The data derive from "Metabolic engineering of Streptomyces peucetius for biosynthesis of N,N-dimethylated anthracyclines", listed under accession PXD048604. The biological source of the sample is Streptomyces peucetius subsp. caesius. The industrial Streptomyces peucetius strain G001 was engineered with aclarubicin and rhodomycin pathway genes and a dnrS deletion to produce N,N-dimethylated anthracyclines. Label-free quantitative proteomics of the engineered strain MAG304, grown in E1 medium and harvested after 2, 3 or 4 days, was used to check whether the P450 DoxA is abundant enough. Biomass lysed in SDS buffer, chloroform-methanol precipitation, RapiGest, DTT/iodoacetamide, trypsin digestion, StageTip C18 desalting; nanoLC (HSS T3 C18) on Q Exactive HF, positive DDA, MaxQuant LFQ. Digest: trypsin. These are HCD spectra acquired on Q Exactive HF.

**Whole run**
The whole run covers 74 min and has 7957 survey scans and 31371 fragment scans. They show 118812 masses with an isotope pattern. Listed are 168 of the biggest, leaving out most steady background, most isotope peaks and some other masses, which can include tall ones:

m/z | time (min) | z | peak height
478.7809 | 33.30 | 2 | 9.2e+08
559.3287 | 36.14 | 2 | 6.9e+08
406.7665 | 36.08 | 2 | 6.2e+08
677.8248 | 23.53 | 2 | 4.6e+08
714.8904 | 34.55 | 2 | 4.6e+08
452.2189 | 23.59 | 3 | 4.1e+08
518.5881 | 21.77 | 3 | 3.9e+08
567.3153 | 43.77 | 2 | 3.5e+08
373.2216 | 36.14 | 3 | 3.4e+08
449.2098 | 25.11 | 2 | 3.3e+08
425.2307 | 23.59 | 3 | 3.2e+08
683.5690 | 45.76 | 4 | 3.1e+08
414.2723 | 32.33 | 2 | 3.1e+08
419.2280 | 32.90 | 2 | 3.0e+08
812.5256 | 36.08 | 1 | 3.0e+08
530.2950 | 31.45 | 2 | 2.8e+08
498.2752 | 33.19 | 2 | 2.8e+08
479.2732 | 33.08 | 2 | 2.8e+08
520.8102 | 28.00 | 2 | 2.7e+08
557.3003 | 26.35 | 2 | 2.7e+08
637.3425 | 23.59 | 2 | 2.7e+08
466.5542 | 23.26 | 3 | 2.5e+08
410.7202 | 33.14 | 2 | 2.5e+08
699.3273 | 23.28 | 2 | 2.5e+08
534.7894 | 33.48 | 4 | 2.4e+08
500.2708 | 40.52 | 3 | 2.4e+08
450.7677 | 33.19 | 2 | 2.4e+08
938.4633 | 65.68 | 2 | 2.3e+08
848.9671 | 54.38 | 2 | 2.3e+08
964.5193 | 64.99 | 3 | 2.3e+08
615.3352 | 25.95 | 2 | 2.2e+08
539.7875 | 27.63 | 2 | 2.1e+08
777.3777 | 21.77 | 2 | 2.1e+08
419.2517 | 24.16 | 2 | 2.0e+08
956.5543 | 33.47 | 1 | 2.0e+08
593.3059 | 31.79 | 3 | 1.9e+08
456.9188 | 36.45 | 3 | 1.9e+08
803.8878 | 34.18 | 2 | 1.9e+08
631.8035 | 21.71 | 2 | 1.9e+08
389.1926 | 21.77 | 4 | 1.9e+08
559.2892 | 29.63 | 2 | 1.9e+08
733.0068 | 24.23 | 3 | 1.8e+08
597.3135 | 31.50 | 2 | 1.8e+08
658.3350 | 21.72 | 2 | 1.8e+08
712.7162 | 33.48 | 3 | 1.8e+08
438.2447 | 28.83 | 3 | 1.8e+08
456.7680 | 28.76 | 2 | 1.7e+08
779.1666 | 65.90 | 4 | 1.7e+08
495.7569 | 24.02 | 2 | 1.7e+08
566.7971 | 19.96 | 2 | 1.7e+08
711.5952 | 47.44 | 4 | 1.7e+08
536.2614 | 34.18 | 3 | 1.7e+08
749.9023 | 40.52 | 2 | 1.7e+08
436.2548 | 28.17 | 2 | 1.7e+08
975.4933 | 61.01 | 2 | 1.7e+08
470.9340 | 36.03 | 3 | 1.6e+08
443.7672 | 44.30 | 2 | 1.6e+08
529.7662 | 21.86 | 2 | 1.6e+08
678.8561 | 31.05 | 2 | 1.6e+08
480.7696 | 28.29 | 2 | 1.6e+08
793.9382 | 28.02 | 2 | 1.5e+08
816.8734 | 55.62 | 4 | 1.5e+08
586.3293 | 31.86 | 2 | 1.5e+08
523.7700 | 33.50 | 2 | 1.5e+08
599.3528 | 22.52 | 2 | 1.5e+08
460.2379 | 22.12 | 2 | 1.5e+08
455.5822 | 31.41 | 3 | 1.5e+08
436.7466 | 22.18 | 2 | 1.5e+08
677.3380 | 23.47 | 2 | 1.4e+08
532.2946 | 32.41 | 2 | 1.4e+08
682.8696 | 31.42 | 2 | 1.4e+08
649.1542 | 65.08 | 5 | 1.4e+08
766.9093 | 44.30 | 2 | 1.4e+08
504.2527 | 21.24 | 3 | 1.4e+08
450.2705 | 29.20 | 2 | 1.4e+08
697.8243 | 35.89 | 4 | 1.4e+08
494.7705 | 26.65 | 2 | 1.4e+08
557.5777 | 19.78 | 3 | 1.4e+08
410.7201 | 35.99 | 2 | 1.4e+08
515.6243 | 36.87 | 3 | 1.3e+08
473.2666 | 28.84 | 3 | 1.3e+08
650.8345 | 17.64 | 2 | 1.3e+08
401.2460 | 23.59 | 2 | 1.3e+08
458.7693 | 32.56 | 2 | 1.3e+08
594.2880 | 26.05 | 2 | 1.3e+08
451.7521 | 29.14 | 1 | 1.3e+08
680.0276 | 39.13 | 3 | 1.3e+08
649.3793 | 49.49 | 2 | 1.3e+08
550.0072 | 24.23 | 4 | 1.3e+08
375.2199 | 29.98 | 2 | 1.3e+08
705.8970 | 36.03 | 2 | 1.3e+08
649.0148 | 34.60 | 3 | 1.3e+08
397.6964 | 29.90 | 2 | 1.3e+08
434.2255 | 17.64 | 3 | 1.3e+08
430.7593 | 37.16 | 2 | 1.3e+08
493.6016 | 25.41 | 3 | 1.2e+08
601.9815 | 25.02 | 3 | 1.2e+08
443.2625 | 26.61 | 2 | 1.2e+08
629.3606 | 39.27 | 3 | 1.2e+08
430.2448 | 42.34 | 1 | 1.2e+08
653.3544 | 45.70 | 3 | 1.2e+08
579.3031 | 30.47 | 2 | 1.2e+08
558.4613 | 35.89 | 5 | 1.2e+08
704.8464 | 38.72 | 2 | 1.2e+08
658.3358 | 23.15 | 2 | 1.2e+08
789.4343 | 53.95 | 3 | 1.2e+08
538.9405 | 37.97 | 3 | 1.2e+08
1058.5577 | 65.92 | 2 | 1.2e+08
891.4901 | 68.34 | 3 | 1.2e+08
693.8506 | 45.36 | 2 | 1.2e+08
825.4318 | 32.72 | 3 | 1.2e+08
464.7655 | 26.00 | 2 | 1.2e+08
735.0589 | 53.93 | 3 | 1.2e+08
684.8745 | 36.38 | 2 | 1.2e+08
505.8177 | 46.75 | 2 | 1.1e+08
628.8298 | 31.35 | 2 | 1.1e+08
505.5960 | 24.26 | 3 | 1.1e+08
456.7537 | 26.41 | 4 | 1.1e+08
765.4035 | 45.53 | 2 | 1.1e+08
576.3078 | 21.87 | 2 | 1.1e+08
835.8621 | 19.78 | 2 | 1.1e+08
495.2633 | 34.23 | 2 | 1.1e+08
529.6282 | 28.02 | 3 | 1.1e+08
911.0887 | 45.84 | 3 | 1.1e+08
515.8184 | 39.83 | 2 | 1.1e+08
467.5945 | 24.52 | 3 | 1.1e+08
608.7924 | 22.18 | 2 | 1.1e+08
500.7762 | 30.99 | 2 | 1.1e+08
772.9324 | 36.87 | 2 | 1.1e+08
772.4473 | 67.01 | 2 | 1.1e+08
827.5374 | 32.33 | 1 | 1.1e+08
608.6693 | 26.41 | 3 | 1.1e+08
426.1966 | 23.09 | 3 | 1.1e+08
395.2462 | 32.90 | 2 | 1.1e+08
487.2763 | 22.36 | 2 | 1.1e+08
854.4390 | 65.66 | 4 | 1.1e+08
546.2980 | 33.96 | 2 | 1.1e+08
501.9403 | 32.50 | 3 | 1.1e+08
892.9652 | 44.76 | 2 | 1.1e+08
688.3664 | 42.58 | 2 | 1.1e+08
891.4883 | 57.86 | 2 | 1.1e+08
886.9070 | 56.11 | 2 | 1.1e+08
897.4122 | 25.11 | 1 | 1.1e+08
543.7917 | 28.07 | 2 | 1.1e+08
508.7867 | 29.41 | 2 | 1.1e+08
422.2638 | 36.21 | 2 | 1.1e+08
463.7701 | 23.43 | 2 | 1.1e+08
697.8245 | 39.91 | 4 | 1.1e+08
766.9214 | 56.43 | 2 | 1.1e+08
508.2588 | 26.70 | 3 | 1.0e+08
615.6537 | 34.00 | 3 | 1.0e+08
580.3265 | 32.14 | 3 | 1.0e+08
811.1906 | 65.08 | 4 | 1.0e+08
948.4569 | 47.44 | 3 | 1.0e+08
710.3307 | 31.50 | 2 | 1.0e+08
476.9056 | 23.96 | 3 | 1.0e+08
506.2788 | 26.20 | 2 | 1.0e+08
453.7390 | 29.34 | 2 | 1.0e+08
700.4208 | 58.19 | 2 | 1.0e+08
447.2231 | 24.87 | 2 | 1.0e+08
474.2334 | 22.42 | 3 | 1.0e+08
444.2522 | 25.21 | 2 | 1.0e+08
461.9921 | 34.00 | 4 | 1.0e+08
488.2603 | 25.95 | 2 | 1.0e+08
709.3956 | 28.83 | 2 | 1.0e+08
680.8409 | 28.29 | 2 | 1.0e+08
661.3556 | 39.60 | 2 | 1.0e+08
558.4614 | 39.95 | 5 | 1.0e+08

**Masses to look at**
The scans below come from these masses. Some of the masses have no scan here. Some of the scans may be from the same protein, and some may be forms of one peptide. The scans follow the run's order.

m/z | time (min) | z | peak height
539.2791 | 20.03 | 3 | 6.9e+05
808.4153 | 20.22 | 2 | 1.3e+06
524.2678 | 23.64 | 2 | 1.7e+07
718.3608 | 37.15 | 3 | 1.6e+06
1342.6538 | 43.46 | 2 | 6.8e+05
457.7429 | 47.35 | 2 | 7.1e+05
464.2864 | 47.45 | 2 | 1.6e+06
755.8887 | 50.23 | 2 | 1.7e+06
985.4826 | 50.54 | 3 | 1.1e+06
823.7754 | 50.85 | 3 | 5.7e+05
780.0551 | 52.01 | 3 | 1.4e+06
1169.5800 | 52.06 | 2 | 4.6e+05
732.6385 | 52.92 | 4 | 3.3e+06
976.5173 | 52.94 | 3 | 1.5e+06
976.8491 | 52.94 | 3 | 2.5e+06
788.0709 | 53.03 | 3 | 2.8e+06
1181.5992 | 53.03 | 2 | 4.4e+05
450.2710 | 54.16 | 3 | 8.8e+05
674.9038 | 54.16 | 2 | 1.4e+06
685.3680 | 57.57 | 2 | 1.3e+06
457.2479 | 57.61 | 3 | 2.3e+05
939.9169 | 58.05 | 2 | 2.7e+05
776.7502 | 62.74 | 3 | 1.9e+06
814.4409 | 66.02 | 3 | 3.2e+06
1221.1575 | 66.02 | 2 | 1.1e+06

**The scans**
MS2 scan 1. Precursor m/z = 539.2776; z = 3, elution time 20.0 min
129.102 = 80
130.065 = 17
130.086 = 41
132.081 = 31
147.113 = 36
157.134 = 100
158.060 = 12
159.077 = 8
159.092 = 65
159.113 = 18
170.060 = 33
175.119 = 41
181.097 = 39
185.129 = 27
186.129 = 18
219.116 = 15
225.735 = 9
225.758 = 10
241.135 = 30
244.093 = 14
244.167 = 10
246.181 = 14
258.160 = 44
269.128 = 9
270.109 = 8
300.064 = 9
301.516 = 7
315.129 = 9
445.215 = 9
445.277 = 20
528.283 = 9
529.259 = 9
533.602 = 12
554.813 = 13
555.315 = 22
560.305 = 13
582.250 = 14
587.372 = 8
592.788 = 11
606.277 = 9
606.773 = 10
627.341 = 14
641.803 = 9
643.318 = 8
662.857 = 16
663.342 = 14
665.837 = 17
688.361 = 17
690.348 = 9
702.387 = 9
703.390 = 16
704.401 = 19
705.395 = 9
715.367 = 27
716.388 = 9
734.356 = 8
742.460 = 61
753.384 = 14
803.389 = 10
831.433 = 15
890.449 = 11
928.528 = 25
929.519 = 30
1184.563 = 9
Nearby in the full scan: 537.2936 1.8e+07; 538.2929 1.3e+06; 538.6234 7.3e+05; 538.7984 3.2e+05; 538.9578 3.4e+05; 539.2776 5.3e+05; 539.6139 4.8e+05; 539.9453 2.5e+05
Peptide: WVGRGEKN(deam)GADGAAVK - 98%
From: Fructose-1,6-bisphosphatase (glpX, A0ABY6IAY5)
Fragment assignments: 147.11 (y_1); 246.18 (y_2); 159.11 (y_3²⁺); 445.28 (y_5); 560.31 (y_6); 688.36 (y_8); 803.39 (y_9); 665.84 (y_14²⁺); 715.37 (y_15²⁺); 129.10 (y_1-H2O); 130.09 (y_1-NH3); 241.14 (b_4-H2O²⁺); 606.28 (b_12-NH3²⁺); 258.16 (a_2); 533.60 (precursor-NH3³⁺); 244.09 (internal-N(deam)GA); 315.13 (internal-ADGA); 159.09 (imm. W)

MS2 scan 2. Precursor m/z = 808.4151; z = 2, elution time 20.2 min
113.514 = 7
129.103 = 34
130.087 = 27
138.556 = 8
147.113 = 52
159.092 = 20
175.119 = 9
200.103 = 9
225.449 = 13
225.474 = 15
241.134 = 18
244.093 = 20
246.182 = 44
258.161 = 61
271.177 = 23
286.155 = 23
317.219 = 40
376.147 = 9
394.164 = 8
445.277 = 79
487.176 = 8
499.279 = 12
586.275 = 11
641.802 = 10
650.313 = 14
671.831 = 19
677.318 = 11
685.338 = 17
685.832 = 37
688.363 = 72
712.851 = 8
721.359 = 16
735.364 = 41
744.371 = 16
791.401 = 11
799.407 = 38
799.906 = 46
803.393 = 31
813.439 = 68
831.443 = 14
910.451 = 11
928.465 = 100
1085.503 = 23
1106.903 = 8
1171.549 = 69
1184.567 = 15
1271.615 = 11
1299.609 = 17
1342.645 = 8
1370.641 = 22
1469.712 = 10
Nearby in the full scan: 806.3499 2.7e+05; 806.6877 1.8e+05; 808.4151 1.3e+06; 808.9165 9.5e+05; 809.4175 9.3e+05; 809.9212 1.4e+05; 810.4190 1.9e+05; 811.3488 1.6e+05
Same neutral mass as scan 1, in a different charge state and at about the same time. The peaks in common include that scan's y_1, y_2, y_5, y_8 and y_9.
Peptide: WVGRGEKN(deam)GADGAAVK - 99%
From: Fructose-1,6-bisphosphatase (glpX, A0ABY6IAY5)
Fragment assignments: 147.11 (y_1); 246.18 (y_2); 317.22 (y_3); 445.28 (y_5); 688.36 (y_8); 803.39 (y_9); 286.16 (b_2); 499.28 (b_4); 685.34 (b_6); 813.44 (b_7); 928.47 (b_8); 1171.55 (b_11); 586.28 (b_11²⁺); 1299.61 (b_13); 650.31 (b_13²⁺); 1370.64 (b_14); 685.83 (b_14²⁺); 1469.71 (b_15); 735.36 (b_15²⁺); 129.10 (y_1-H2O); 130.09 (y_1-NH3); 910.45 (b_8-H2O); 641.80 (b_13-NH3²⁺); 677.32 (b_14-NH3²⁺); 258.16 (a_2); 1271.62 (a_13); 1342.65 (a_14); 799.41 (precursor-H2O²⁺); 799.91 (precursor-NH3²⁺); 200.10 (internal-GAA); 244.09 (internal-N(deam)GA); 159.09 (imm. W)

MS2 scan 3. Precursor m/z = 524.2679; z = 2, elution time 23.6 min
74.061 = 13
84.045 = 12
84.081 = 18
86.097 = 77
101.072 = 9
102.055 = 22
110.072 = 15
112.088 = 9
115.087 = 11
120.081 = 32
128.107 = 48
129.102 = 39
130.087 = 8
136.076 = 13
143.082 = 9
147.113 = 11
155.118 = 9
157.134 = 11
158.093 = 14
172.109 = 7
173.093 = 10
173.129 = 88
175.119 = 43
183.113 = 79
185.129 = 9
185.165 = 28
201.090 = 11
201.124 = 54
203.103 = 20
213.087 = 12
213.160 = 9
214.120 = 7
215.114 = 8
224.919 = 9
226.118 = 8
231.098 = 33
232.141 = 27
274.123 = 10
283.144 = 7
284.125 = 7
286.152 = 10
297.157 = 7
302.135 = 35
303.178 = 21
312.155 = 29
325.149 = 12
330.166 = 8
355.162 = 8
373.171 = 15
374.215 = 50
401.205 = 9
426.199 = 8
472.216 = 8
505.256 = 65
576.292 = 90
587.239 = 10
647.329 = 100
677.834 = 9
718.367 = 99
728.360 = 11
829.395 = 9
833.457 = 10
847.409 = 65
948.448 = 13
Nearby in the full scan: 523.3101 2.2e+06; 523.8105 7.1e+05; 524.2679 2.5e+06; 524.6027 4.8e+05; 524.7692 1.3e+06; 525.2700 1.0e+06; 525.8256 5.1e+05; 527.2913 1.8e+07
Peptide: VTEAAAMAAGR - 99%
From: Fructose-1,6-bisphosphatase (glpX, A0ABY6IAY5)
Fragment assignments: 175.12 (y_1); 232.14 (y_2); 303.18 (y_3); 374.22 (y_4); 505.26 (y_5); 576.29 (y_6); 647.33 (y_7); 718.37 (y_8); 847.41 (y_9); 201.12 (b_2); 330.17 (b_3); 401.21 (b_4); 158.09 (y_1-NH3); 215.11 (y_2-NH3); 286.15 (y_3-NH3); 829.40 (y_9-H2O); 183.11 (b_2-H2O); 312.16 (b_3-H2O); 173.13 (a_2); 115.09 (internal-AA-CO); 143.08 (internal-AA); 203.10 (internal-TE-CO); 213.09 (internal-TE-H2O); 214.12 (internal-AAA); 231.10 (internal-TE); 274.12 (internal-AAM); 284.13 (internal-TEA-H2O); 302.14 (internal-TEA); 373.17 (internal-TEAA); 74.06 (imm. T); 84.05 (imm. E-H2O); 102.06 (imm. E); 112.09 (imm. R-NH3)

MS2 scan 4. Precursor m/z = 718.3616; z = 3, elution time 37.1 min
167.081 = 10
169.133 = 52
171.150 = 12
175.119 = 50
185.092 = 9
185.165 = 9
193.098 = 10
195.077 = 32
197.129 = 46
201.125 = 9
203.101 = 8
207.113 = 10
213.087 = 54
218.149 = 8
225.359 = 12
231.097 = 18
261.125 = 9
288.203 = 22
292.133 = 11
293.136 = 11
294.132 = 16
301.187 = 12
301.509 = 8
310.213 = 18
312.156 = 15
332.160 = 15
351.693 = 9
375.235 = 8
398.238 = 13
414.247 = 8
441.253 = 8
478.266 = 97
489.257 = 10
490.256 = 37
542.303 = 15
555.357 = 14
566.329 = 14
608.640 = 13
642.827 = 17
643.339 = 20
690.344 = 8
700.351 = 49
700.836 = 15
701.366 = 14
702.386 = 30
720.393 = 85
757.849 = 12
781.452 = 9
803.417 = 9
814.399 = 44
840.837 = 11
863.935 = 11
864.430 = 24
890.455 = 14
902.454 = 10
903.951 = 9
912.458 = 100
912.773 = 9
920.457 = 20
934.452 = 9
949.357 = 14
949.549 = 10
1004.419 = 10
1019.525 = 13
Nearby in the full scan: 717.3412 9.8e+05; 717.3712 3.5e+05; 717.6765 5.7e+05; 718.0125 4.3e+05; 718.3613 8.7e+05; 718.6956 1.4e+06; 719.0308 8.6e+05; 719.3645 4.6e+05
Peptide: ETVPVLDDRGHMTPTEVTR - 99%
From: DNA topoisomerase (ATP-hydrolyzing) (OGH68_27810, A0ABY6IFD4)
Fragment assignments: 175.12 (y_1); 375.24 (y_3); 702.39 (y_6); 351.69 (y_6²⁺); 803.42 (y_7); 934.45 (y_8); 642.83 (y_11²⁺); 700.35 (y_12²⁺); 757.85 (y_13²⁺); 814.40 (y_14²⁺); 863.94 (y_15²⁺); 912.46 (y_16²⁺); 608.64 (y_16³⁺); 231.10 (b_2); 903.95 (y_16-NH3²⁺); 213.09 (b_2-H2O); 312.16 (b_3-H2O); 203.10 (a_2); 310.21 (internal-PVL)

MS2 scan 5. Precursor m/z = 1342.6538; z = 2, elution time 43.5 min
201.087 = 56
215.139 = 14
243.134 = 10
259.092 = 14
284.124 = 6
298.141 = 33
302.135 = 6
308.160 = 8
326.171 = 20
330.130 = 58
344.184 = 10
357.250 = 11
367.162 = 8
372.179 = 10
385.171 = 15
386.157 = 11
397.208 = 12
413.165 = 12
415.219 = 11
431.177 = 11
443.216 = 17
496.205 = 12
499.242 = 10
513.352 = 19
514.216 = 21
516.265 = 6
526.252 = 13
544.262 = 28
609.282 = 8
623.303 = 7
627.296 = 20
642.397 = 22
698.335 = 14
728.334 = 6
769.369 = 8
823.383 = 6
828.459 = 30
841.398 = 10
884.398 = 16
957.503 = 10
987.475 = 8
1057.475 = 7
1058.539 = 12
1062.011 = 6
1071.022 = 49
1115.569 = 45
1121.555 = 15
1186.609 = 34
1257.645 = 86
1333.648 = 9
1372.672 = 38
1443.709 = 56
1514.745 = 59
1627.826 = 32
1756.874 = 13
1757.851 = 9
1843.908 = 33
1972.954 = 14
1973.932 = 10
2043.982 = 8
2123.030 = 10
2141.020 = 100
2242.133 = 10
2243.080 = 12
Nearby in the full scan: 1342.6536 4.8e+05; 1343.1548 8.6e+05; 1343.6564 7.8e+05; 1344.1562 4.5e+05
Peptide: AEELTPAESELAADAAGTEGEERPIK - 99%
Fragment assignments: 357.25 (y_3); 513.35 (y_4); 642.40 (y_5); 828.46 (y_7); 957.50 (y_8); 1115.57 (y_10); 1186.61 (y_11); 1257.65 (y_12); 1372.67 (y_13); 1443.71 (y_14); 1514.75 (y_15); 1627.83 (y_16); 1756.87 (y_17); 1843.91 (y_18); 1972.95 (y_19); 2043.98 (y_20); 1071.02 (y_21²⁺); 1121.56 (y_22²⁺); 201.09 (b_2); 330.13 (b_3); 443.22 (b_4); 544.26 (b_5); 841.40 (b_8); 1057.48 (b_10); 2123.03 (y_21-H2O); 1062.01 (y_21-H2O²⁺); 526.25 (b_5-H2O); 623.30 (b_6-H2O); 823.38 (b_8-H2O); 302.14 (a_3); 415.22 (a_4); 516.27 (a_5); 1333.65 (precursor-H2O²⁺); 215.14 (internal-LT); 243.13 (internal-EL); 259.09 (internal-EE); 298.14 (internal-PAE); 326.17 (internal-ELT-H2O); 344.18 (internal-ELT); 372.18 (internal-EEL); 385.17 (internal-PAES); 514.22 (internal-PAESE); 627.30 (internal-PAESEL)

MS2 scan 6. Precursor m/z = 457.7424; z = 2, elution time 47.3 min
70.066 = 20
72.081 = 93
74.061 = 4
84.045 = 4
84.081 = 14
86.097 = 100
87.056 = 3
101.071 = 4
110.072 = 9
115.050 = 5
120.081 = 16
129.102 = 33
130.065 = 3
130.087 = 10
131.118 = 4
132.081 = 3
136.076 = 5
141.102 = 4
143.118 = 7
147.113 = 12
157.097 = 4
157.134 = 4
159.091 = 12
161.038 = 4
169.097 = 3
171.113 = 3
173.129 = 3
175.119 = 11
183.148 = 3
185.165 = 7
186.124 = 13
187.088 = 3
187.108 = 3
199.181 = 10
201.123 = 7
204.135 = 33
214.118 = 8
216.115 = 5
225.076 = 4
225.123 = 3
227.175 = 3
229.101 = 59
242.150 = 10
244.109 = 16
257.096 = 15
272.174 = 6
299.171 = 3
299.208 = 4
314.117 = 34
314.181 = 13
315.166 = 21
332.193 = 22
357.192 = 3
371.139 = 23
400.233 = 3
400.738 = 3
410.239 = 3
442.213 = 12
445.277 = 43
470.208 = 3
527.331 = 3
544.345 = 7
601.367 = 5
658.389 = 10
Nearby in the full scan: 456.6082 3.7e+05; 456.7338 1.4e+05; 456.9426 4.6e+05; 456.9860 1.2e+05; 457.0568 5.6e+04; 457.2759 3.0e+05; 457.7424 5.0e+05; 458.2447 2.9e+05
Peptide: C(pyrocam)LGGVIQGK - 75%
From: Fructose-1,6-bisphosphatase (glpX, A0ABY6IAY5), if the peptide is right
Fragment assignments: 147.11 (y_1); 204.14 (y_2); 332.19 (y_3); 445.28 (y_4); 544.35 (y_5); 601.37 (y_6); 658.39 (y_7); 257.10 (b_2); 314.12 (b_3); 371.14 (b_4); 470.21 (b_5); 129.10 (y_1-H2O); 130.09 (y_1-NH3); 186.12 (y_2-H2O); 187.11 (y_2-NH3); 314.18 (y_3-H2O); 315.17 (y_3-NH3); 229.10 (a_2); 442.21 (a_5); 87.06 (internal-GG-CO); 115.05 (internal-GG); 143.12 (internal-LG-CO); 157.10 (internal-GV); 171.11 (internal-LG); 214.12 (internal-GGV); 242.15 (internal-IQ); 299.17 (internal-IQG); 72.08 (imm. V); 84.05 (imm. Q-NH3); 84.08 (imm. K-NH3); 86.10 (imm. L/I); 101.07 (imm. Q)

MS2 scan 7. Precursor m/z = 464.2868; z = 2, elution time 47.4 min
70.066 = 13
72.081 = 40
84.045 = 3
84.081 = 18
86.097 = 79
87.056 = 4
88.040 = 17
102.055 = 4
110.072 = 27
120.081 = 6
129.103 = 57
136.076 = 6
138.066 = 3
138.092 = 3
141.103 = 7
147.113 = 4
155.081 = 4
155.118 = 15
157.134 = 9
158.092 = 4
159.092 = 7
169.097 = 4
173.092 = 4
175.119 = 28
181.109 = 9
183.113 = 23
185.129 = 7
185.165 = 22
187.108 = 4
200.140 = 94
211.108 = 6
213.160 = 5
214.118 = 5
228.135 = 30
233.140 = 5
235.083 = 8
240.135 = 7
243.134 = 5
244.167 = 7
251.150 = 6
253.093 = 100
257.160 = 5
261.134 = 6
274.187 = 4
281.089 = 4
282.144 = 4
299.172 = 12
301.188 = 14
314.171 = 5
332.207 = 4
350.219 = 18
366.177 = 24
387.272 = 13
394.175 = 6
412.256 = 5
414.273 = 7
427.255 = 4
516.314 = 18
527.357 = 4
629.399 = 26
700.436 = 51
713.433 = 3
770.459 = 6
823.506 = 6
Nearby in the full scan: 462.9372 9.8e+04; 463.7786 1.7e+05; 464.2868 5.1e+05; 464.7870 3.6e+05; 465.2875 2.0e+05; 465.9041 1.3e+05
Peptide: NLALELVR - 99%
From: Fructose-1,6-bisphosphatase (glpX, A0ABY6IAY5)
Fragment assignments: 175.12 (y_1); 274.19 (y_2); 387.27 (y_3); 516.31 (y_4); 629.40 (y_5); 700.44 (y_6); 228.14 (b_2); 299.17 (b_3); 412.26 (b_4); 158.09 (y_1-NH3); 257.16 (y_2-NH3); 211.11 (b_2-NH3); 282.14 (b_3-NH3); 87.06 (a_1); 200.14 (a_2); 157.13 (internal-LA-CO); 185.13 (internal-LA); 185.17 (internal-LV-CO); 213.16 (internal-LV); 243.13 (internal-LE); 314.17 (internal-ALE); 427.26 (internal-LALE); 72.08 (imm. V); 84.05 (imm. E-H2O); 86.10 (imm. L/I); 102.06 (imm. E)

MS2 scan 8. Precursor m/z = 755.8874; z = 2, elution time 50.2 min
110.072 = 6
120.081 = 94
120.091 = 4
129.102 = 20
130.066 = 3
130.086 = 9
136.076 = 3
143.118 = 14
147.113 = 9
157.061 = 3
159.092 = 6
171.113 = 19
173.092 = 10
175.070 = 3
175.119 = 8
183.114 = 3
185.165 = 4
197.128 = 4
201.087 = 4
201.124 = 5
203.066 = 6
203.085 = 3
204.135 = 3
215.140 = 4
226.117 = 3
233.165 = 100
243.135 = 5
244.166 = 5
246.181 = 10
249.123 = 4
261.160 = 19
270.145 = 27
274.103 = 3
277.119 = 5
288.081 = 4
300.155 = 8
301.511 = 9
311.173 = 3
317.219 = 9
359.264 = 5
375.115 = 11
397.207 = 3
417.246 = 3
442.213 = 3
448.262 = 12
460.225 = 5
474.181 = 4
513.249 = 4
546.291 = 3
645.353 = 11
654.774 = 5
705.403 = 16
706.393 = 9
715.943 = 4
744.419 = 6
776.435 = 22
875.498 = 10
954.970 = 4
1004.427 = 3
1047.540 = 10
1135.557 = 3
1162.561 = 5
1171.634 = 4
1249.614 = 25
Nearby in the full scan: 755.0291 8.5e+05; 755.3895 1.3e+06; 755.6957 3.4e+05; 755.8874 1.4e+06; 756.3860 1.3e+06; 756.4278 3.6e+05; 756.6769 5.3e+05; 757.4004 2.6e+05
Peptide: FISDGDVAGSIMAVK selected as M+1 - 99%
From: Fructose-1,6-bisphosphatase (glpX, A0ABY6IAY5)
Fragment assignments: 147.11 (y_1); 246.18 (y_2); 317.22 (y_3); 448.26 (y_4); 705.40 (y_7); 776.44 (y_8); 875.50 (y_9); 1047.54 (y_11); 1162.56 (y_12); 1249.61 (y_13); 261.16 (b_2); 129.10 (y_1-H2O); 130.09 (y_1-NH3); 233.17 (a_2); 143.12 (internal-VA-CO); 171.11 (internal-VA); 175.07 (internal-SD-CO); 183.11 (internal-IS-H2O); 201.12 (internal-IS); 203.07 (internal-SD); 203.09 (internal-MA); 288.08 (internal-DGD); 375.12 (internal-SDGD); 120.08 (imm. F)

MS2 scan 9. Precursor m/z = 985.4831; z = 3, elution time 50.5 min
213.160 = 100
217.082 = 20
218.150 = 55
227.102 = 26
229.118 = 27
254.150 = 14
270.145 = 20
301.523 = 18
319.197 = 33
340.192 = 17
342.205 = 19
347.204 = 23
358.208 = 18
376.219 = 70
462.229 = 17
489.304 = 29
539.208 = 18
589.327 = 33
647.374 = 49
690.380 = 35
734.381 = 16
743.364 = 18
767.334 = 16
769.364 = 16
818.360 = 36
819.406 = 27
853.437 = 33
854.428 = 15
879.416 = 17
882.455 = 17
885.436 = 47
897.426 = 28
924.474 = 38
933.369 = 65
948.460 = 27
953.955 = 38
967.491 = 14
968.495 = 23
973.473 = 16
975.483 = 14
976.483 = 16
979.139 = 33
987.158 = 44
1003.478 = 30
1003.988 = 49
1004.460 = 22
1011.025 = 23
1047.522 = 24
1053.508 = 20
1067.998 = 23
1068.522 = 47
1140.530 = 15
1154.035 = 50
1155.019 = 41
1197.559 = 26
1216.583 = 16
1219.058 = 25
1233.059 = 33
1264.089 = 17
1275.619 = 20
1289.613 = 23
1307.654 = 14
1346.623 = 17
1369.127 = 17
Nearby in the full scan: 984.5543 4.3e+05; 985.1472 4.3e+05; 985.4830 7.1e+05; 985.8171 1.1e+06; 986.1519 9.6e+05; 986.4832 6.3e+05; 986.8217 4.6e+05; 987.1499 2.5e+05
Peptide: LADC(cam)RSDDVERSELFIVEGDSALGTAK selected as M+1 - 99%
From: DNA topoisomerase (ATP-hydrolyzing) (OGH68_27810, A0ABY6IFD4)
Fragment assignments: 218.15 (y_2); 319.20 (y_3); 376.22 (y_4); 489.30 (y_5); 647.37 (y_7); 819.41 (y_9); 948.46 (y_10); 1047.52 (y_11); 1011.03 (y_19²⁺); 885.44 (y_24³⁺); 818.36 (b_7); 933.37 (b_8); 767.33 (b_13²⁺); 897.43 (b_15²⁺); 953.96 (b_16²⁺); 1003.48 (b_17²⁺); 1068.00 (b_18²⁺); 1154.04 (b_20²⁺); 1197.56 (b_21²⁺); 1233.06 (b_22²⁺); 1289.61 (b_23²⁺); 358.21 (y_4-H2O); 979.14 (precursor-H2O³⁺); 213.16 (internal-IV); 217.08 (internal-SE); 229.12 (internal-VE); 342.21 (internal-IVE); 1003.99 (b_17²⁺ M+1)

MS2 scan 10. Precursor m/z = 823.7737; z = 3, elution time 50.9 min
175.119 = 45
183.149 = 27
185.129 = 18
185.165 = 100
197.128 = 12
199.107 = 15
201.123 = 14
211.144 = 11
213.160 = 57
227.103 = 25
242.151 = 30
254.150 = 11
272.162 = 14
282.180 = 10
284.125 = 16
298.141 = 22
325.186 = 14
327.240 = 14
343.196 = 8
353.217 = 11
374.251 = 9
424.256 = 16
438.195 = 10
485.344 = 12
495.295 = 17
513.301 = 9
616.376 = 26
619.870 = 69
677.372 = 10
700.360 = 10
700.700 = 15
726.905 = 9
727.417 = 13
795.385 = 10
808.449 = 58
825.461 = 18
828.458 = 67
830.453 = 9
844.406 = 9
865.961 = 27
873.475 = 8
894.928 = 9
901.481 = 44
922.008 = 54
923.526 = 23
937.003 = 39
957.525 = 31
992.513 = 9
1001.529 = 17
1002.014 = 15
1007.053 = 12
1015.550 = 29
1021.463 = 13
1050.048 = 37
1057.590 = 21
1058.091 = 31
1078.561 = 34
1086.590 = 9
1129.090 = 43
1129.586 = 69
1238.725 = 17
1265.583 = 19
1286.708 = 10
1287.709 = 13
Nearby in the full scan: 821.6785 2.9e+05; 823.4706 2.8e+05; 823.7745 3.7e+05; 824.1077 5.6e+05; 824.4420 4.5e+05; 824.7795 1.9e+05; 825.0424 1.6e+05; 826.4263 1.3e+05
Peptide: LVTGPEAADYVDINAPVSVNIRR - 99%
From: Fructose-1,6-bisphosphatase (glpX, A0ABY6IAY5)
Fragment assignments: 175.12 (y_1); 1238.73 (y_11); 619.87 (y_11²⁺); 808.45 (y_14²⁺); 865.96 (y_15²⁺); 901.48 (y_16²⁺); 937.00 (y_17²⁺); 1001.53 (y_18²⁺); 1050.05 (y_19²⁺); 1078.56 (y_20²⁺); 1129.09 (y_21²⁺); 213.16 (b_2); 727.42 (y_6-NH3); 992.51 (y_18-H2O²⁺); 353.22 (b_4-H2O); 185.17 (a_2); 197.13 (internal-PV); 199.11 (internal-PE-CO); 201.12 (internal-VT); 227.10 (internal-PE); 284.13 (internal-GPE); 298.14 (internal-PEA); 1129.59 (y_21²⁺ M+1)

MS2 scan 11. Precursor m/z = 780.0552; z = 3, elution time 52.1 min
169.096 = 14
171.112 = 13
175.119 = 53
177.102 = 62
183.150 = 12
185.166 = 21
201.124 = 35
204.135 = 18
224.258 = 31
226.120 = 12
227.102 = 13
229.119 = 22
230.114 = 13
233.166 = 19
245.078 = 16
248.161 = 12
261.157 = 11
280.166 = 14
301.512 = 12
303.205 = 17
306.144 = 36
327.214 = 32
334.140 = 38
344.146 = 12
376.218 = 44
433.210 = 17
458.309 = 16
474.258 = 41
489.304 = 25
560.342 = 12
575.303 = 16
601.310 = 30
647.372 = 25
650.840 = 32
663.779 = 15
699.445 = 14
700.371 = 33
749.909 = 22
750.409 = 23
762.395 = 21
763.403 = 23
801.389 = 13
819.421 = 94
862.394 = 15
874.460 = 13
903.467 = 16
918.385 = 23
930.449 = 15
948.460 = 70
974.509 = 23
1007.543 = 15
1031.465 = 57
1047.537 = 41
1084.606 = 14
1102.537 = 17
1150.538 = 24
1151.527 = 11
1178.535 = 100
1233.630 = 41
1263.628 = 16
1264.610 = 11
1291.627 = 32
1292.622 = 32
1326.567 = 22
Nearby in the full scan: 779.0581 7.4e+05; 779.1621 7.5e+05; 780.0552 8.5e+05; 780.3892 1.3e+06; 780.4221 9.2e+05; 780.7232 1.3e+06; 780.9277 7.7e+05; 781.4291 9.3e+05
Peptide: SDDVERSELFIVEGDSALGTAK - 99%
From: DNA topoisomerase (ATP-hydrolyzing) (OGH68_27810, A0ABY6IFD4)
Fragment assignments: 376.22 (y_4); 489.30 (y_5); 560.34 (y_6); 647.37 (y_7); 762.40 (y_8); 819.42 (y_9); 948.46 (y_10); 1047.54 (y_11); 918.39 (b_8); 1031.47 (b_9); 1178.54 (b_10); 1291.63 (b_11); 201.12 (y_2-NH3); 930.45 (y_10-H2O); 1150.54 (a_10); 1263.63 (a_11); 230.11 (internal-GTA); 344.15 (internal-DVE); 1292.62 (b_11 M+1)

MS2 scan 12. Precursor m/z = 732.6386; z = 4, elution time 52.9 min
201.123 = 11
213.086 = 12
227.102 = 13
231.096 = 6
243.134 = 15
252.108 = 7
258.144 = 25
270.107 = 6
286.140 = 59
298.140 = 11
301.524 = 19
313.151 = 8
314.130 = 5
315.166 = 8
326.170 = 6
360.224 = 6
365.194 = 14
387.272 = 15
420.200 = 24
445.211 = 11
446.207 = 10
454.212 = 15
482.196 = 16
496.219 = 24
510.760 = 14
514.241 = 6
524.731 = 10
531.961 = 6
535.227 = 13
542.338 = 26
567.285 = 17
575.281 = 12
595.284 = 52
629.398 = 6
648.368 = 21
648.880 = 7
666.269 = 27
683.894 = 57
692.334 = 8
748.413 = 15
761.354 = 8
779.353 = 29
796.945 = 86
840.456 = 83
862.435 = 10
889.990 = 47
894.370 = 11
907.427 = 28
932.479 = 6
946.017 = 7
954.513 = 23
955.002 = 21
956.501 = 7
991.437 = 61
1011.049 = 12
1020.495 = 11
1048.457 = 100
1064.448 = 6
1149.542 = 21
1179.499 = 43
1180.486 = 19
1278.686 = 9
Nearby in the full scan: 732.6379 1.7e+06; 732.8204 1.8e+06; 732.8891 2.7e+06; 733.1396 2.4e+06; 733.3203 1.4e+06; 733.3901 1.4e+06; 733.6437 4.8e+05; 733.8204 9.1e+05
Peptide: TENHLPSQLEVSPEAPDRNLALELVR - 99%
From: Fructose-1,6-bisphosphatase (glpX, A0ABY6IAY5)
Fragment assignments: 387.27 (y_3); 629.40 (y_5); 542.34 (y_9²⁺); 648.37 (y_11²⁺); 683.89 (y_12²⁺); 748.41 (y_13²⁺); 796.95 (y_14²⁺); 840.46 (y_15²⁺); 889.99 (y_16²⁺); 954.51 (y_17²⁺); 1011.05 (y_18²⁺); 231.10 (b_2); 482.20 (b_4); 595.28 (b_5); 298.14 (b_5²⁺); 692.33 (b_6); 779.35 (b_7); 907.43 (b_8); 454.21 (b_8²⁺); 1020.50 (b_9); 510.76 (b_9²⁺); 1149.54 (b_10); 575.28 (b_10²⁺); 946.02 (y_17-NH3²⁺); 213.09 (b_2-H2O); 761.35 (b_7-H2O); 445.21 (b_8-H2O²⁺); 567.29 (a_5); 227.10 (internal-PE); 243.13 (internal-LE); 252.11 (internal-NH); 313.15 (internal-PSQ); 365.19 (internal-NHL)
Likely also present: DGIMGPDLMDNMR/2 at m/z 732.82, with 286.14 (b_3); 420.20 (y_3); 535.23 (y_4); 666.27 (y_5); 991.44 (y_8); 1048.46 (y_9); 1179.50 (y_10)

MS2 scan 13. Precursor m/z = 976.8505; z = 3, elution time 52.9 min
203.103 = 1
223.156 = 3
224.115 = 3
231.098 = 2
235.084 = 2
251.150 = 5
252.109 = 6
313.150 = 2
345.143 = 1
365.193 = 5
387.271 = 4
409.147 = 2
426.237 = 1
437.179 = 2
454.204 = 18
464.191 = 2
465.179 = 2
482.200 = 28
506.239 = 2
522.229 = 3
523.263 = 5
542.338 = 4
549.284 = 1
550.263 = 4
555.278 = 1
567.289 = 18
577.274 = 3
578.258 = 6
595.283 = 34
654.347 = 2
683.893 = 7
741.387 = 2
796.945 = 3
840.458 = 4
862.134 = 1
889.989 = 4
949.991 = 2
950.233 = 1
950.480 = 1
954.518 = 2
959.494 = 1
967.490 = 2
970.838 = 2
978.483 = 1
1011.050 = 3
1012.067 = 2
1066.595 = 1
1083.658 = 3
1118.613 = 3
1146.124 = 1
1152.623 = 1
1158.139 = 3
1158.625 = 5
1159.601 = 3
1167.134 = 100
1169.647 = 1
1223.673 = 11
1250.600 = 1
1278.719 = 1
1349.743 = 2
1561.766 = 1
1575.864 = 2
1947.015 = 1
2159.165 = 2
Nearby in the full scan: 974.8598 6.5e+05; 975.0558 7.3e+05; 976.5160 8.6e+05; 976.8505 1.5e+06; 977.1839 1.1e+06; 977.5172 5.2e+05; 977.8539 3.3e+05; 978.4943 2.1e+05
Peptide: TENHLPSQLEVSPEAPDRNLALELVR selected as M+1 - 99%
From: Fructose-1,6-bisphosphatase (glpX, A0ABY6IAY5)
Fragment assignments: 387.27 (y_3); 1083.66 (y_9); 542.34 (y_9²⁺); 683.89 (y_12²⁺); 796.95 (y_14²⁺); 840.46 (y_15²⁺); 889.99 (y_16²⁺); 954.52 (y_17²⁺); 1011.05 (y_18²⁺); 1118.61 (y_20²⁺); 1167.13 (y_21²⁺); 1223.67 (y_22²⁺); 231.10 (b_2); 345.14 (b_3); 482.20 (b_4); 595.28 (b_5); 1561.77 (b_14); 1278.72 (y_11-NH3); 1349.74 (y_12-NH3); 1575.86 (y_14-NH3); 1158.14 (y_21-H2O²⁺); 1158.63 (y_21-NH3²⁺); 464.19 (b_4-H2O); 465.18 (b_4-NH3); 577.27 (b_5-H2O); 578.26 (b_5-NH3); 203.10 (a_2); 454.20 (a_4); 567.29 (a_5); 970.84 (precursor-NH3³⁺); 223.16 (internal-HL-CO); 224.12 (internal-NH-CO); 251.15 (internal-HL); 252.11 (internal-NH); 313.15 (internal-PSQ); 365.19 (internal-NHL); 426.24 (internal-LPSQ); 555.28 (internal-PSQLE); 654.35 (internal-PSQLEV)

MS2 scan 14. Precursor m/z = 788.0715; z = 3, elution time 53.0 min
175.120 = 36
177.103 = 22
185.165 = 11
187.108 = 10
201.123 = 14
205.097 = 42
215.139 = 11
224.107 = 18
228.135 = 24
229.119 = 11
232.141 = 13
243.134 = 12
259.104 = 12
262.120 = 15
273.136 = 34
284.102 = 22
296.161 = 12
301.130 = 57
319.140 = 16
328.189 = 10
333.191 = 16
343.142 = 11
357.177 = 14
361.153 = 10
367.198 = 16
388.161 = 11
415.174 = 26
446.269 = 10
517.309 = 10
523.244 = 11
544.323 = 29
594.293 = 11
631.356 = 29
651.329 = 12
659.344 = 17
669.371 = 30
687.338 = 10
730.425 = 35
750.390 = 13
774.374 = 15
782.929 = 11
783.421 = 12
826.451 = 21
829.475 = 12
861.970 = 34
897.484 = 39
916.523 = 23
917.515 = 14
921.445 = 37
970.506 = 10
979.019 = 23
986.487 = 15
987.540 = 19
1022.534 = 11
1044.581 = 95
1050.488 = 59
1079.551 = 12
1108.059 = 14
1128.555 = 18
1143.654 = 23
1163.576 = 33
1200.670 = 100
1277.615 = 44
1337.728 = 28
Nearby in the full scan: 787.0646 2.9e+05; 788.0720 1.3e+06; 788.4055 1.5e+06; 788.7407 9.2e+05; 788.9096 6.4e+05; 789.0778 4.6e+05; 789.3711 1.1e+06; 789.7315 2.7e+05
Peptide: FGGGSYAASGGLHGVGASVVNALSAR - 99%
From: DNA topoisomerase (ATP-hydrolyzing) (OGH68_27810, A0ABY6IFD4)
Fragment assignments: 175.12 (y_1); 333.19 (y_3); 446.27 (y_4); 517.31 (y_5); 631.36 (y_6); 730.43 (y_7); 829.48 (y_8); 916.52 (y_9); 987.54 (y_10); 1044.58 (y_11); 1143.65 (y_12); 1200.67 (y_13); 1337.73 (y_14); 669.37 (y_14²⁺); 782.93 (y_17²⁺); 826.45 (y_18²⁺); 861.97 (y_19²⁺); 897.48 (y_20²⁺); 979.02 (y_21²⁺); 1022.53 (y_22²⁺); 1079.55 (y_24²⁺); 1108.06 (y_25²⁺); 205.10 (b_2); 262.12 (b_3); 319.14 (b_4); 970.51 (y_21-NH3²⁺); 301.13 (b_4-H2O); 388.16 (b_5-H2O); 177.10 (a_2); 187.11 (internal-SV); 201.12 (internal-LS); 228.14 (internal-GGL); 259.10 (internal-GGGS)

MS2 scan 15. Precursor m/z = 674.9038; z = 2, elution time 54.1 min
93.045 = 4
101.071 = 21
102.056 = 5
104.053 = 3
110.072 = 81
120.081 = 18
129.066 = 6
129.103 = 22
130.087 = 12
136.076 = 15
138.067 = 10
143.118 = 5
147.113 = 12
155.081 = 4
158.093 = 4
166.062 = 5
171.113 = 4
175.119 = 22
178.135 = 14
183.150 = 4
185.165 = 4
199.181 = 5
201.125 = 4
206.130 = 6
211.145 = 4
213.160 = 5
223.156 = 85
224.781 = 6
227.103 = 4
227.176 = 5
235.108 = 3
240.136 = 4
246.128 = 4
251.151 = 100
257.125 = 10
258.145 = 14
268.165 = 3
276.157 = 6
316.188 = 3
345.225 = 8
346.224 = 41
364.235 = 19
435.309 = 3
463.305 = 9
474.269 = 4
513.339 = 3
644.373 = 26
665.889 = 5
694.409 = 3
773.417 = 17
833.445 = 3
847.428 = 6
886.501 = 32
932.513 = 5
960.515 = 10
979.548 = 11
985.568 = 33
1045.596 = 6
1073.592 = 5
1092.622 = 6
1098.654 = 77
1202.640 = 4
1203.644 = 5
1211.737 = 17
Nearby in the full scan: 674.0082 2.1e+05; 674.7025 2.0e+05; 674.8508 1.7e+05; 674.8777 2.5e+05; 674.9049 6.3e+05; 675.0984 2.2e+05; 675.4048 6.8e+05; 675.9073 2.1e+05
Peptide: HLLVLEGLEAVR - 99%
From: DNA topoisomerase (ATP-hydrolyzing) (OGH68_27810, A0ABY6IFD4)
Fragment assignments: 175.12 (y_1); 345.23 (y_3); 474.27 (y_4); 644.37 (y_6); 773.42 (y_7); 886.50 (y_8); 985.57 (y_9); 1098.65 (y_10); 1211.74 (y_11); 251.15 (b_2); 364.24 (b_3); 463.31 (b_4); 158.09 (y_1-NH3); 346.22 (b_3-H2O); 223.16 (a_2); 435.31 (a_4); 143.12 (internal-GL-CO); 171.11 (internal-GL); 185.17 (internal-LV-CO); 199.18 (internal-LL-CO); 213.16 (internal-LV); 227.18 (internal-LL); 102.06 (imm. E); 110.07 (imm. H)

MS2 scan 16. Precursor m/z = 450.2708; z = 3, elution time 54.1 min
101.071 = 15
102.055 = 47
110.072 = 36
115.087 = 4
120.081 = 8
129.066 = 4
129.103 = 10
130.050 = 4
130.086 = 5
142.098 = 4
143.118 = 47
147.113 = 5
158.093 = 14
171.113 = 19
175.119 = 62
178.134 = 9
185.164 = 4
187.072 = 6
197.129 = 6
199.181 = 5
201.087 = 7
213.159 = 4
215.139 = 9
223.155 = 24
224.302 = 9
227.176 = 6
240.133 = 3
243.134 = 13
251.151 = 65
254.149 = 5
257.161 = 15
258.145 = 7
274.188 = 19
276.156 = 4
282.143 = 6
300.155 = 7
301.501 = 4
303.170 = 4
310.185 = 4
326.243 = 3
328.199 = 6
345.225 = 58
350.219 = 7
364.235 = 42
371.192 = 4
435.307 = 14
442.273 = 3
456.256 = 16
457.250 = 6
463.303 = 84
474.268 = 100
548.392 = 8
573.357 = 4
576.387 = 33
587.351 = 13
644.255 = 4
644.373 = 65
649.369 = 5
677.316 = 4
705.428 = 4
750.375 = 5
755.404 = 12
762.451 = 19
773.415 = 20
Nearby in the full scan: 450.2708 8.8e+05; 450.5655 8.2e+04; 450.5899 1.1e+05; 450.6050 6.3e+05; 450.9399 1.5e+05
Same neutral mass as scan 15, in a different charge state and at about the same time. Shared peaks include that scan's b_2, b_3, b_4, y_1, y_3, y_4, y_6 and y_7.
Peptide: HLLVLEGLEAVR - 99%
From: DNA topoisomerase (ATP-hydrolyzing) (OGH68_27810, A0ABY6IFD4)
Fragment assignments: 175.12 (y_1); 274.19 (y_2); 345.23 (y_3); 474.27 (y_4); 587.35 (y_5); 644.37 (y_6); 773.42 (y_7); 251.15 (b_2); 364.24 (b_3); 463.30 (b_4); 576.39 (b_5); 705.43 (b_6); 762.45 (b_7); 158.09 (y_1-NH3); 257.16 (y_2-NH3); 328.20 (y_3-NH3); 456.26 (y_4-H2O); 755.40 (y_7-H2O); 223.16 (a_2); 435.31 (a_4); 548.39 (a_5); 143.12 (internal-GL-CO); 171.11 (internal-GL); 185.16 (internal-LV-CO); 187.07 (internal-EG); 199.18 (internal-LL-CO); 201.09 (internal-EA); 213.16 (internal-LV); 215.14 (internal-LE-CO); 227.18 (internal-LL); 243.13 (internal-LE); 282.14 (internal-LEG-H2O); 300.16 (internal-LEG); 326.24 (internal-LLV); 371.19 (internal-GLEA); 102.06 (imm. E); 110.07 (imm. H)

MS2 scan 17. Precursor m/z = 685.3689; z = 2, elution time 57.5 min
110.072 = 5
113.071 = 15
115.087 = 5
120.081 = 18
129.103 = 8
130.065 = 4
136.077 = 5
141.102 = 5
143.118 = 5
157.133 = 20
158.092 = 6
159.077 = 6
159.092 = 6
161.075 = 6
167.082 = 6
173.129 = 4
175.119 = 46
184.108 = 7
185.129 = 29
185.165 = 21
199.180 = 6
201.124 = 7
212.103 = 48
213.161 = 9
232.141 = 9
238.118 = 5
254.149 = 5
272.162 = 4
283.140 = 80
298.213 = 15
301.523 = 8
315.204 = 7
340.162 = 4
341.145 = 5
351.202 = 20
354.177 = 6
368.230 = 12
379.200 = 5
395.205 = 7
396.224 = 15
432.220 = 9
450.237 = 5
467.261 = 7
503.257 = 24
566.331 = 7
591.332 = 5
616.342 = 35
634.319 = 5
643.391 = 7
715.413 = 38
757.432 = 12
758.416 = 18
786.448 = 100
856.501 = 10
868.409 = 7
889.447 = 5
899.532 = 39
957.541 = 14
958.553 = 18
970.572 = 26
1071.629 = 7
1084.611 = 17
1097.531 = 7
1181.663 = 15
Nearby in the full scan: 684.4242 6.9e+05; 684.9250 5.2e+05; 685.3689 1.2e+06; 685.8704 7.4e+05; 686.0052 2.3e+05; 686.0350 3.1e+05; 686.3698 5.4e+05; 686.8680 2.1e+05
Peptide: GMPNAIAVLAAADR - 99%
From: Fructose-1,6-bisphosphatase (glpX, A0ABY6IAY5)
Fragment assignments: 175.12 (y_1); 432.22 (y_4); 503.26 (y_5); 616.34 (y_6); 715.41 (y_7); 786.45 (y_8); 899.53 (y_9); 970.57 (y_10); 1084.61 (y_11); 1181.66 (y_12); 591.33 (y_12²⁺); 158.09 (y_1-NH3); 161.08 (a_2); 283.14 (internal-PNA); 396.22 (internal-PNAI); 467.26 (internal-PNAIA); 566.33 (internal-PNAIAV)
Likely also present: ALLLTVNGVAAGLR/2 at m/z 684.42, with 185.13 (b_2); 298.21 (b_3); 643.39 (y_7); 757.43 (y_8); 856.50 (y_9)

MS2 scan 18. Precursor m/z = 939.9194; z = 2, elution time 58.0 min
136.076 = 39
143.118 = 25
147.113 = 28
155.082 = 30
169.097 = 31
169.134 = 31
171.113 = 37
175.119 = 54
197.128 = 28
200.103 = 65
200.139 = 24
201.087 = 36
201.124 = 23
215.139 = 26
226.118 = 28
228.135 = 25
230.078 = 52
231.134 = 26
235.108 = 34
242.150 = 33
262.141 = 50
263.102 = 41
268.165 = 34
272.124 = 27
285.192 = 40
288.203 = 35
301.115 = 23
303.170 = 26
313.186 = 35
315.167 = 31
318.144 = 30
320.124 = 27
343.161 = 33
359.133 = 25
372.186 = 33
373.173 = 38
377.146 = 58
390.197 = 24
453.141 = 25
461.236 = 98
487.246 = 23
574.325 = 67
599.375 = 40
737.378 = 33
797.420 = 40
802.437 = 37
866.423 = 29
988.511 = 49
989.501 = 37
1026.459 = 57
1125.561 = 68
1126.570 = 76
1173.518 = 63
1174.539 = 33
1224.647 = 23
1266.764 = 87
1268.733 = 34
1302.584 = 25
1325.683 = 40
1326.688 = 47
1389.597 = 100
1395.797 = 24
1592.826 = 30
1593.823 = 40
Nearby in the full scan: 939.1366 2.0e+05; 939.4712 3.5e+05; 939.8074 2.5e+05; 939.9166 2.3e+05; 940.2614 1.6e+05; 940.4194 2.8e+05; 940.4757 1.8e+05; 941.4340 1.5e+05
Peptide: FDGGISEFC(cam)EYLAQDK - 99%
From: DNA topoisomerase (ATP-hydrolyzing) (OGH68_27810, A0ABY6IFD4)
Fragment assignments: 147.11 (y_1); 262.14 (y_2); 390.20 (y_3); 461.24 (y_4); 574.33 (y_5); 737.38 (y_6); 866.42 (y_7); 1026.46 (y_8); 1173.52 (y_9); 1302.58 (y_10); 1389.60 (y_11); 263.10 (b_2); 320.12 (b_3); 377.15 (b_4); 372.19 (y_3-H2O); 373.17 (y_3-NH3); 359.13 (b_4-H2O); 235.11 (a_2); 228.14 (internal-GGI); 230.08 (internal-DGG); 315.17 (internal-GGIS); 343.16 (internal-DGGI); 453.14 (internal-C(cam)EY); 136.08 (imm. Y)
Likely also present: AGALYAEELMSSPAVTVHADATIAEAAR/3 at m/z 939.14, with 175.12 (y_1); 200.10 (b_3); 313.19 (b_4); 802.44 (y_8); 988.51 (y_10); 1125.56 (y_11); 1325.68 (y_13)

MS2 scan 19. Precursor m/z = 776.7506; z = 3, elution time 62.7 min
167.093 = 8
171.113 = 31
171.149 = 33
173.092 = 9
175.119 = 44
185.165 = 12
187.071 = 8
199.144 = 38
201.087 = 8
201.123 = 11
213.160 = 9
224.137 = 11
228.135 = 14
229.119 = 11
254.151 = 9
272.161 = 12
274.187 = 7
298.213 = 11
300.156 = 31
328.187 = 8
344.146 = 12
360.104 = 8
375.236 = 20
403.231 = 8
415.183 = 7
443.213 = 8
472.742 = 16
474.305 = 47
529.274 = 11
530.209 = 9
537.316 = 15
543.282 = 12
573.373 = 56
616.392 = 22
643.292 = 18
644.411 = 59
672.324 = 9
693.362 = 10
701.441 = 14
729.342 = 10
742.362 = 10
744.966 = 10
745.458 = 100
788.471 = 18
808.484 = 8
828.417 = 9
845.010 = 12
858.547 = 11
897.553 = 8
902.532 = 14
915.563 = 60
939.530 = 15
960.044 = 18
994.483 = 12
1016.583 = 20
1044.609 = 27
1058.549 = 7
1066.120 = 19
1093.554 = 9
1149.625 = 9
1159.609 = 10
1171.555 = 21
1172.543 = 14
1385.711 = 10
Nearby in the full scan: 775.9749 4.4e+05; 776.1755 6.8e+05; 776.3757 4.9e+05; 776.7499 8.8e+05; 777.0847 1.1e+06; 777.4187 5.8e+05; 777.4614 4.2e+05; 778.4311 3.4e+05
Peptide: VAEDDIVKDDALEGLTAVVTVR - 99%
From: DNA topoisomerase (ATP-hydrolyzing) (OGH68_27810, A0ABY6IFD4)
Fragment assignments: 175.12 (y_1); 274.19 (y_2); 375.24 (y_3); 474.31 (y_4); 573.37 (y_5); 644.41 (y_6); 745.46 (y_7); 858.55 (y_8); 915.56 (y_9); 1044.61 (y_10); 171.11 (b_2); 300.16 (b_3); 415.18 (b_4); 530.21 (b_5); 643.29 (b_6); 742.36 (b_7); 1171.56 (b_11); 897.55 (y_9-H2O); 272.16 (a_3); 171.15 (internal-VV-CO); 173.09 (internal-TA); 185.17 (internal-IV-CO); 187.07 (internal-DA); 199.14 (internal-VV); 201.09 (internal-AE); 201.12 (internal-VT); 213.16 (internal-IV); 229.12 (internal-DI); 328.19 (internal-DIV); 344.15 (internal-DDI); 360.10 (internal-EDD); 443.21 (internal-DDIV)

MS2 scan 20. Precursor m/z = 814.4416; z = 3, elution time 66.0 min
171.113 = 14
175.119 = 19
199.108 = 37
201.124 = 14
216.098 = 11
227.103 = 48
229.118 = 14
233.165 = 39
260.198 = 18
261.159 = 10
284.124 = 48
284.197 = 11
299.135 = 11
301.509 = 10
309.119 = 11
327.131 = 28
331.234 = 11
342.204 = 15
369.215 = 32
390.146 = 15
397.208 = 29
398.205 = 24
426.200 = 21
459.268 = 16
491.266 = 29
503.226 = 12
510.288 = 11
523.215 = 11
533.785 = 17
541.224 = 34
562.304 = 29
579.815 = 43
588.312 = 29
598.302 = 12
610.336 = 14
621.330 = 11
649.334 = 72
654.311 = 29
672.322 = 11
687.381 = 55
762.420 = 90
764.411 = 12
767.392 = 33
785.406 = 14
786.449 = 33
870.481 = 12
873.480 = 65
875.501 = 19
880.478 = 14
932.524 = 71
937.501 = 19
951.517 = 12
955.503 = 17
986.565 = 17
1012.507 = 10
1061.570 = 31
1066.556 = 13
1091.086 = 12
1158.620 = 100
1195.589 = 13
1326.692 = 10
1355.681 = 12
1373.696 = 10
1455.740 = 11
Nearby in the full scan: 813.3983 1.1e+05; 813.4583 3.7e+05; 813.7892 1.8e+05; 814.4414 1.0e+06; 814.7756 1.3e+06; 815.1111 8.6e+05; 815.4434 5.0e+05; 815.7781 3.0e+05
Peptide: EGTGVDLLLGIGGTPEGIISAC(cam)AIK - 99%
From: Fructose-1,6-bisphosphatase (glpX, A0ABY6IAY5)
Fragment assignments: 260.20 (y_2); 331.23 (y_3); 491.27 (y_4); 562.30 (y_5); 649.33 (y_6); 762.42 (y_7); 875.50 (y_8); 932.52 (y_9); 1061.57 (y_10); 1158.62 (y_11); 579.82 (y_11²⁺); 672.32 (b_7); 785.41 (b_8); 955.50 (b_10); 621.33 (y_12-H2O²⁺); 327.13 (b_4-H2O); 426.20 (b_5-H2O); 541.22 (b_6-H2O); 654.31 (b_7-H2O); 767.39 (b_8-H2O); 880.48 (b_9-H2O); 937.50 (b_10-H2O); 171.11 (internal-LG); 199.11 (internal-TP); 201.12 (internal-IS); 216.10 (internal-GTG); 227.10 (internal-PE); 229.12 (internal-DL); 284.12 (internal-PEG); 284.20 (internal-LLG); 342.20 (internal-DLL); 390.15 (internal-SAC(cam)A); 397.21 (internal-PEGI)

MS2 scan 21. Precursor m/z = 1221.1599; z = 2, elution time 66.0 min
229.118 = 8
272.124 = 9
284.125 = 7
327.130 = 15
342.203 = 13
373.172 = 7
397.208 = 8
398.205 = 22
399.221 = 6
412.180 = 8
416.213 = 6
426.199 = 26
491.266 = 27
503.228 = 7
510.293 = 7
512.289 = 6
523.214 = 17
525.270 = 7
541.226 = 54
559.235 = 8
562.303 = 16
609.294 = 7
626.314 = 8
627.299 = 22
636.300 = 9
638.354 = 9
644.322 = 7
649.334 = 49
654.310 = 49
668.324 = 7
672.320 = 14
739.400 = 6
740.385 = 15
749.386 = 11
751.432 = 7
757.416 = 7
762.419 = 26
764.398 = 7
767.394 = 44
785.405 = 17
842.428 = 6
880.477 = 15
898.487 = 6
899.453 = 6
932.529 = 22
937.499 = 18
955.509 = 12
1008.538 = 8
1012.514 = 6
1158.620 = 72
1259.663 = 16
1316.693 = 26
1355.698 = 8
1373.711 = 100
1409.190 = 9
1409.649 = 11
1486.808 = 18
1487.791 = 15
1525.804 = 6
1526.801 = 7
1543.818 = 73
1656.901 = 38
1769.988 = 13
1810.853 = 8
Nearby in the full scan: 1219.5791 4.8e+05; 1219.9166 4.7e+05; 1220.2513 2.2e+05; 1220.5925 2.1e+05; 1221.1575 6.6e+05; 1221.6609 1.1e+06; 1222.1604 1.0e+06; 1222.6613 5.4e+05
The same neutral mass as scan 20, in a different charge state and at about the same time. The peaks in common include scan 20's b_8, b_10, y_4, y_5, y_6, y_7, y_9 and y_11.
Peptide: EGTGVDLLLGIGGTPEGIISAC(cam)AIK - 99%
From: Fructose-1,6-bisphosphatase (glpX, A0ABY6IAY5)
Fragment assignments: 491.27 (y_4); 562.30 (y_5); 649.33 (y_6); 762.42 (y_7); 932.53 (y_9); 1158.62 (y_11); 1259.66 (y_12); 1316.69 (y_13); 1373.71 (y_14); 1486.81 (y_15); 1543.82 (y_16); 1656.90 (y_17); 1769.99 (y_18); 559.24 (b_6); 672.32 (b_7); 785.41 (b_8); 898.49 (b_9); 955.51 (b_10); 1355.70 (y_14-H2O); 1525.80 (y_16-H2O); 1526.80 (y_16-NH3); 327.13 (b_4-H2O); 426.20 (b_5-H2O); 541.23 (b_6-H2O); 654.31 (b_7-H2O); 767.39 (b_8-H2O); 880.48 (b_9-H2O); 937.50 (b_10-H2O); 644.32 (a_7); 229.12 (internal-DL); 272.12 (internal-GVD); 284.13 (internal-PEG); 342.20 (internal-DLL); 373.17 (internal-TGVD); 397.21 (internal-PEGI); 510.29 (internal-PEGII)

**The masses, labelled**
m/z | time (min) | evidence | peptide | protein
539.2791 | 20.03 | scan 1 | WVGRGEKN(deam)GADGAAVK | glpX
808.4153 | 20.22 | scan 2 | WVGRGEKN(deam)GADGAAVK | glpX
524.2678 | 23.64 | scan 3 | VTEAAAMAAGR | glpX
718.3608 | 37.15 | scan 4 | ETVPVLDDRGHMTPTEVTR | DNA topoisomerase (ATP-hydrolyzing) (A0ABY6IFD4)
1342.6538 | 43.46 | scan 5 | AEELTPAESELAADAAGTEGEERPIK | -
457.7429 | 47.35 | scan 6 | C(pyrocam)LGGVIQGK (uncertain) | glpX, if the peptide is right
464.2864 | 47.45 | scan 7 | NLALELVR | glpX
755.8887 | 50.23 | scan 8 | FISDGDVAGSIMAVK selected as M+1 | glpX
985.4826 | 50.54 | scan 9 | LADC(cam)RSDDVERSELFIVEGDSALGTAK selected as M+1 | DNA topoisomerase (ATP-hydrolyzing) (A0ABY6IFD4)
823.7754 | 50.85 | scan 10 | LVTGPEAADYVDINAPVSVNIRR | glpX
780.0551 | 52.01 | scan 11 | SDDVERSELFIVEGDSALGTAK | DNA topoisomerase (ATP-hydrolyzing) (A0ABY6IFD4)
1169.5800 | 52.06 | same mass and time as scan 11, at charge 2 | SDDVERSELFIVEGDSALGTAK | DNA topoisomerase (ATP-hydrolyzing) (A0ABY6IFD4)
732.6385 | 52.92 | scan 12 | TENHLPSQLEVSPEAPDRNLALELVR | glpX
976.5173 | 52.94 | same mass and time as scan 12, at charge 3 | TENHLPSQLEVSPEAPDRNLALELVR | glpX
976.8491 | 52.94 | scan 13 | TENHLPSQLEVSPEAPDRNLALELVR selected as M+1 | glpX
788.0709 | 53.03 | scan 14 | FGGGSYAASGGLHGVGASVVNALSAR | DNA topoisomerase (ATP-hydrolyzing) (A0ABY6IFD4)
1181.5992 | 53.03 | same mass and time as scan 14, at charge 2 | FGGGSYAASGGLHGVGASVVNALSAR | DNA topoisomerase (ATP-hydrolyzing) (A0ABY6IFD4)
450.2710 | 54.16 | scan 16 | HLLVLEGLEAVR | DNA topoisomerase (ATP-hydrolyzing) (A0ABY6IFD4)
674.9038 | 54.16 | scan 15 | HLLVLEGLEAVR | DNA topoisomerase (ATP-hydrolyzing) (A0ABY6IFD4)
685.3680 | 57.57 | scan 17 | GMPNAIAVLAAADR | glpX
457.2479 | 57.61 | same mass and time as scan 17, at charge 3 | GMPNAIAVLAAADR | glpX
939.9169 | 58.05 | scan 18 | FDGGISEFC(cam)EYLAQDK | DNA topoisomerase (ATP-hydrolyzing) (A0ABY6IFD4)
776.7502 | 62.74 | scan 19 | VAEDDIVKDDALEGLTAVVTVR | DNA topoisomerase (ATP-hydrolyzing) (A0ABY6IFD4)
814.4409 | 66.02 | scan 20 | EGTGVDLLLGIGGTPEGIISAC(cam)AIK | glpX
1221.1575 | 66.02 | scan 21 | EGTGVDLLLGIGGTPEGIISAC(cam)AIK | glpX

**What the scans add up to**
- Scans 1, 2, 3, 7, 8, 10, 12, 13, 17, 20 and 21: 8 peptides of Fructose-1,6-bisphosphatase (glpX, A0ABY6IAY5). These scans cover residues 2-54, 112-125, 140-162 and 200-239 of its 343 residues. Scan 6 may belong here too.
- Scans 4, 9, 11, 14, 15, 16, 18 and 19: 7 peptides of DNA topoisomerase (ATP-hydrolyzing) (OGH68_27810, A0ABY6IFD4). These scans cover residues 26-37, 120-145, 255-270, 286-304, 361-382 and 467-493 of its 705 residues.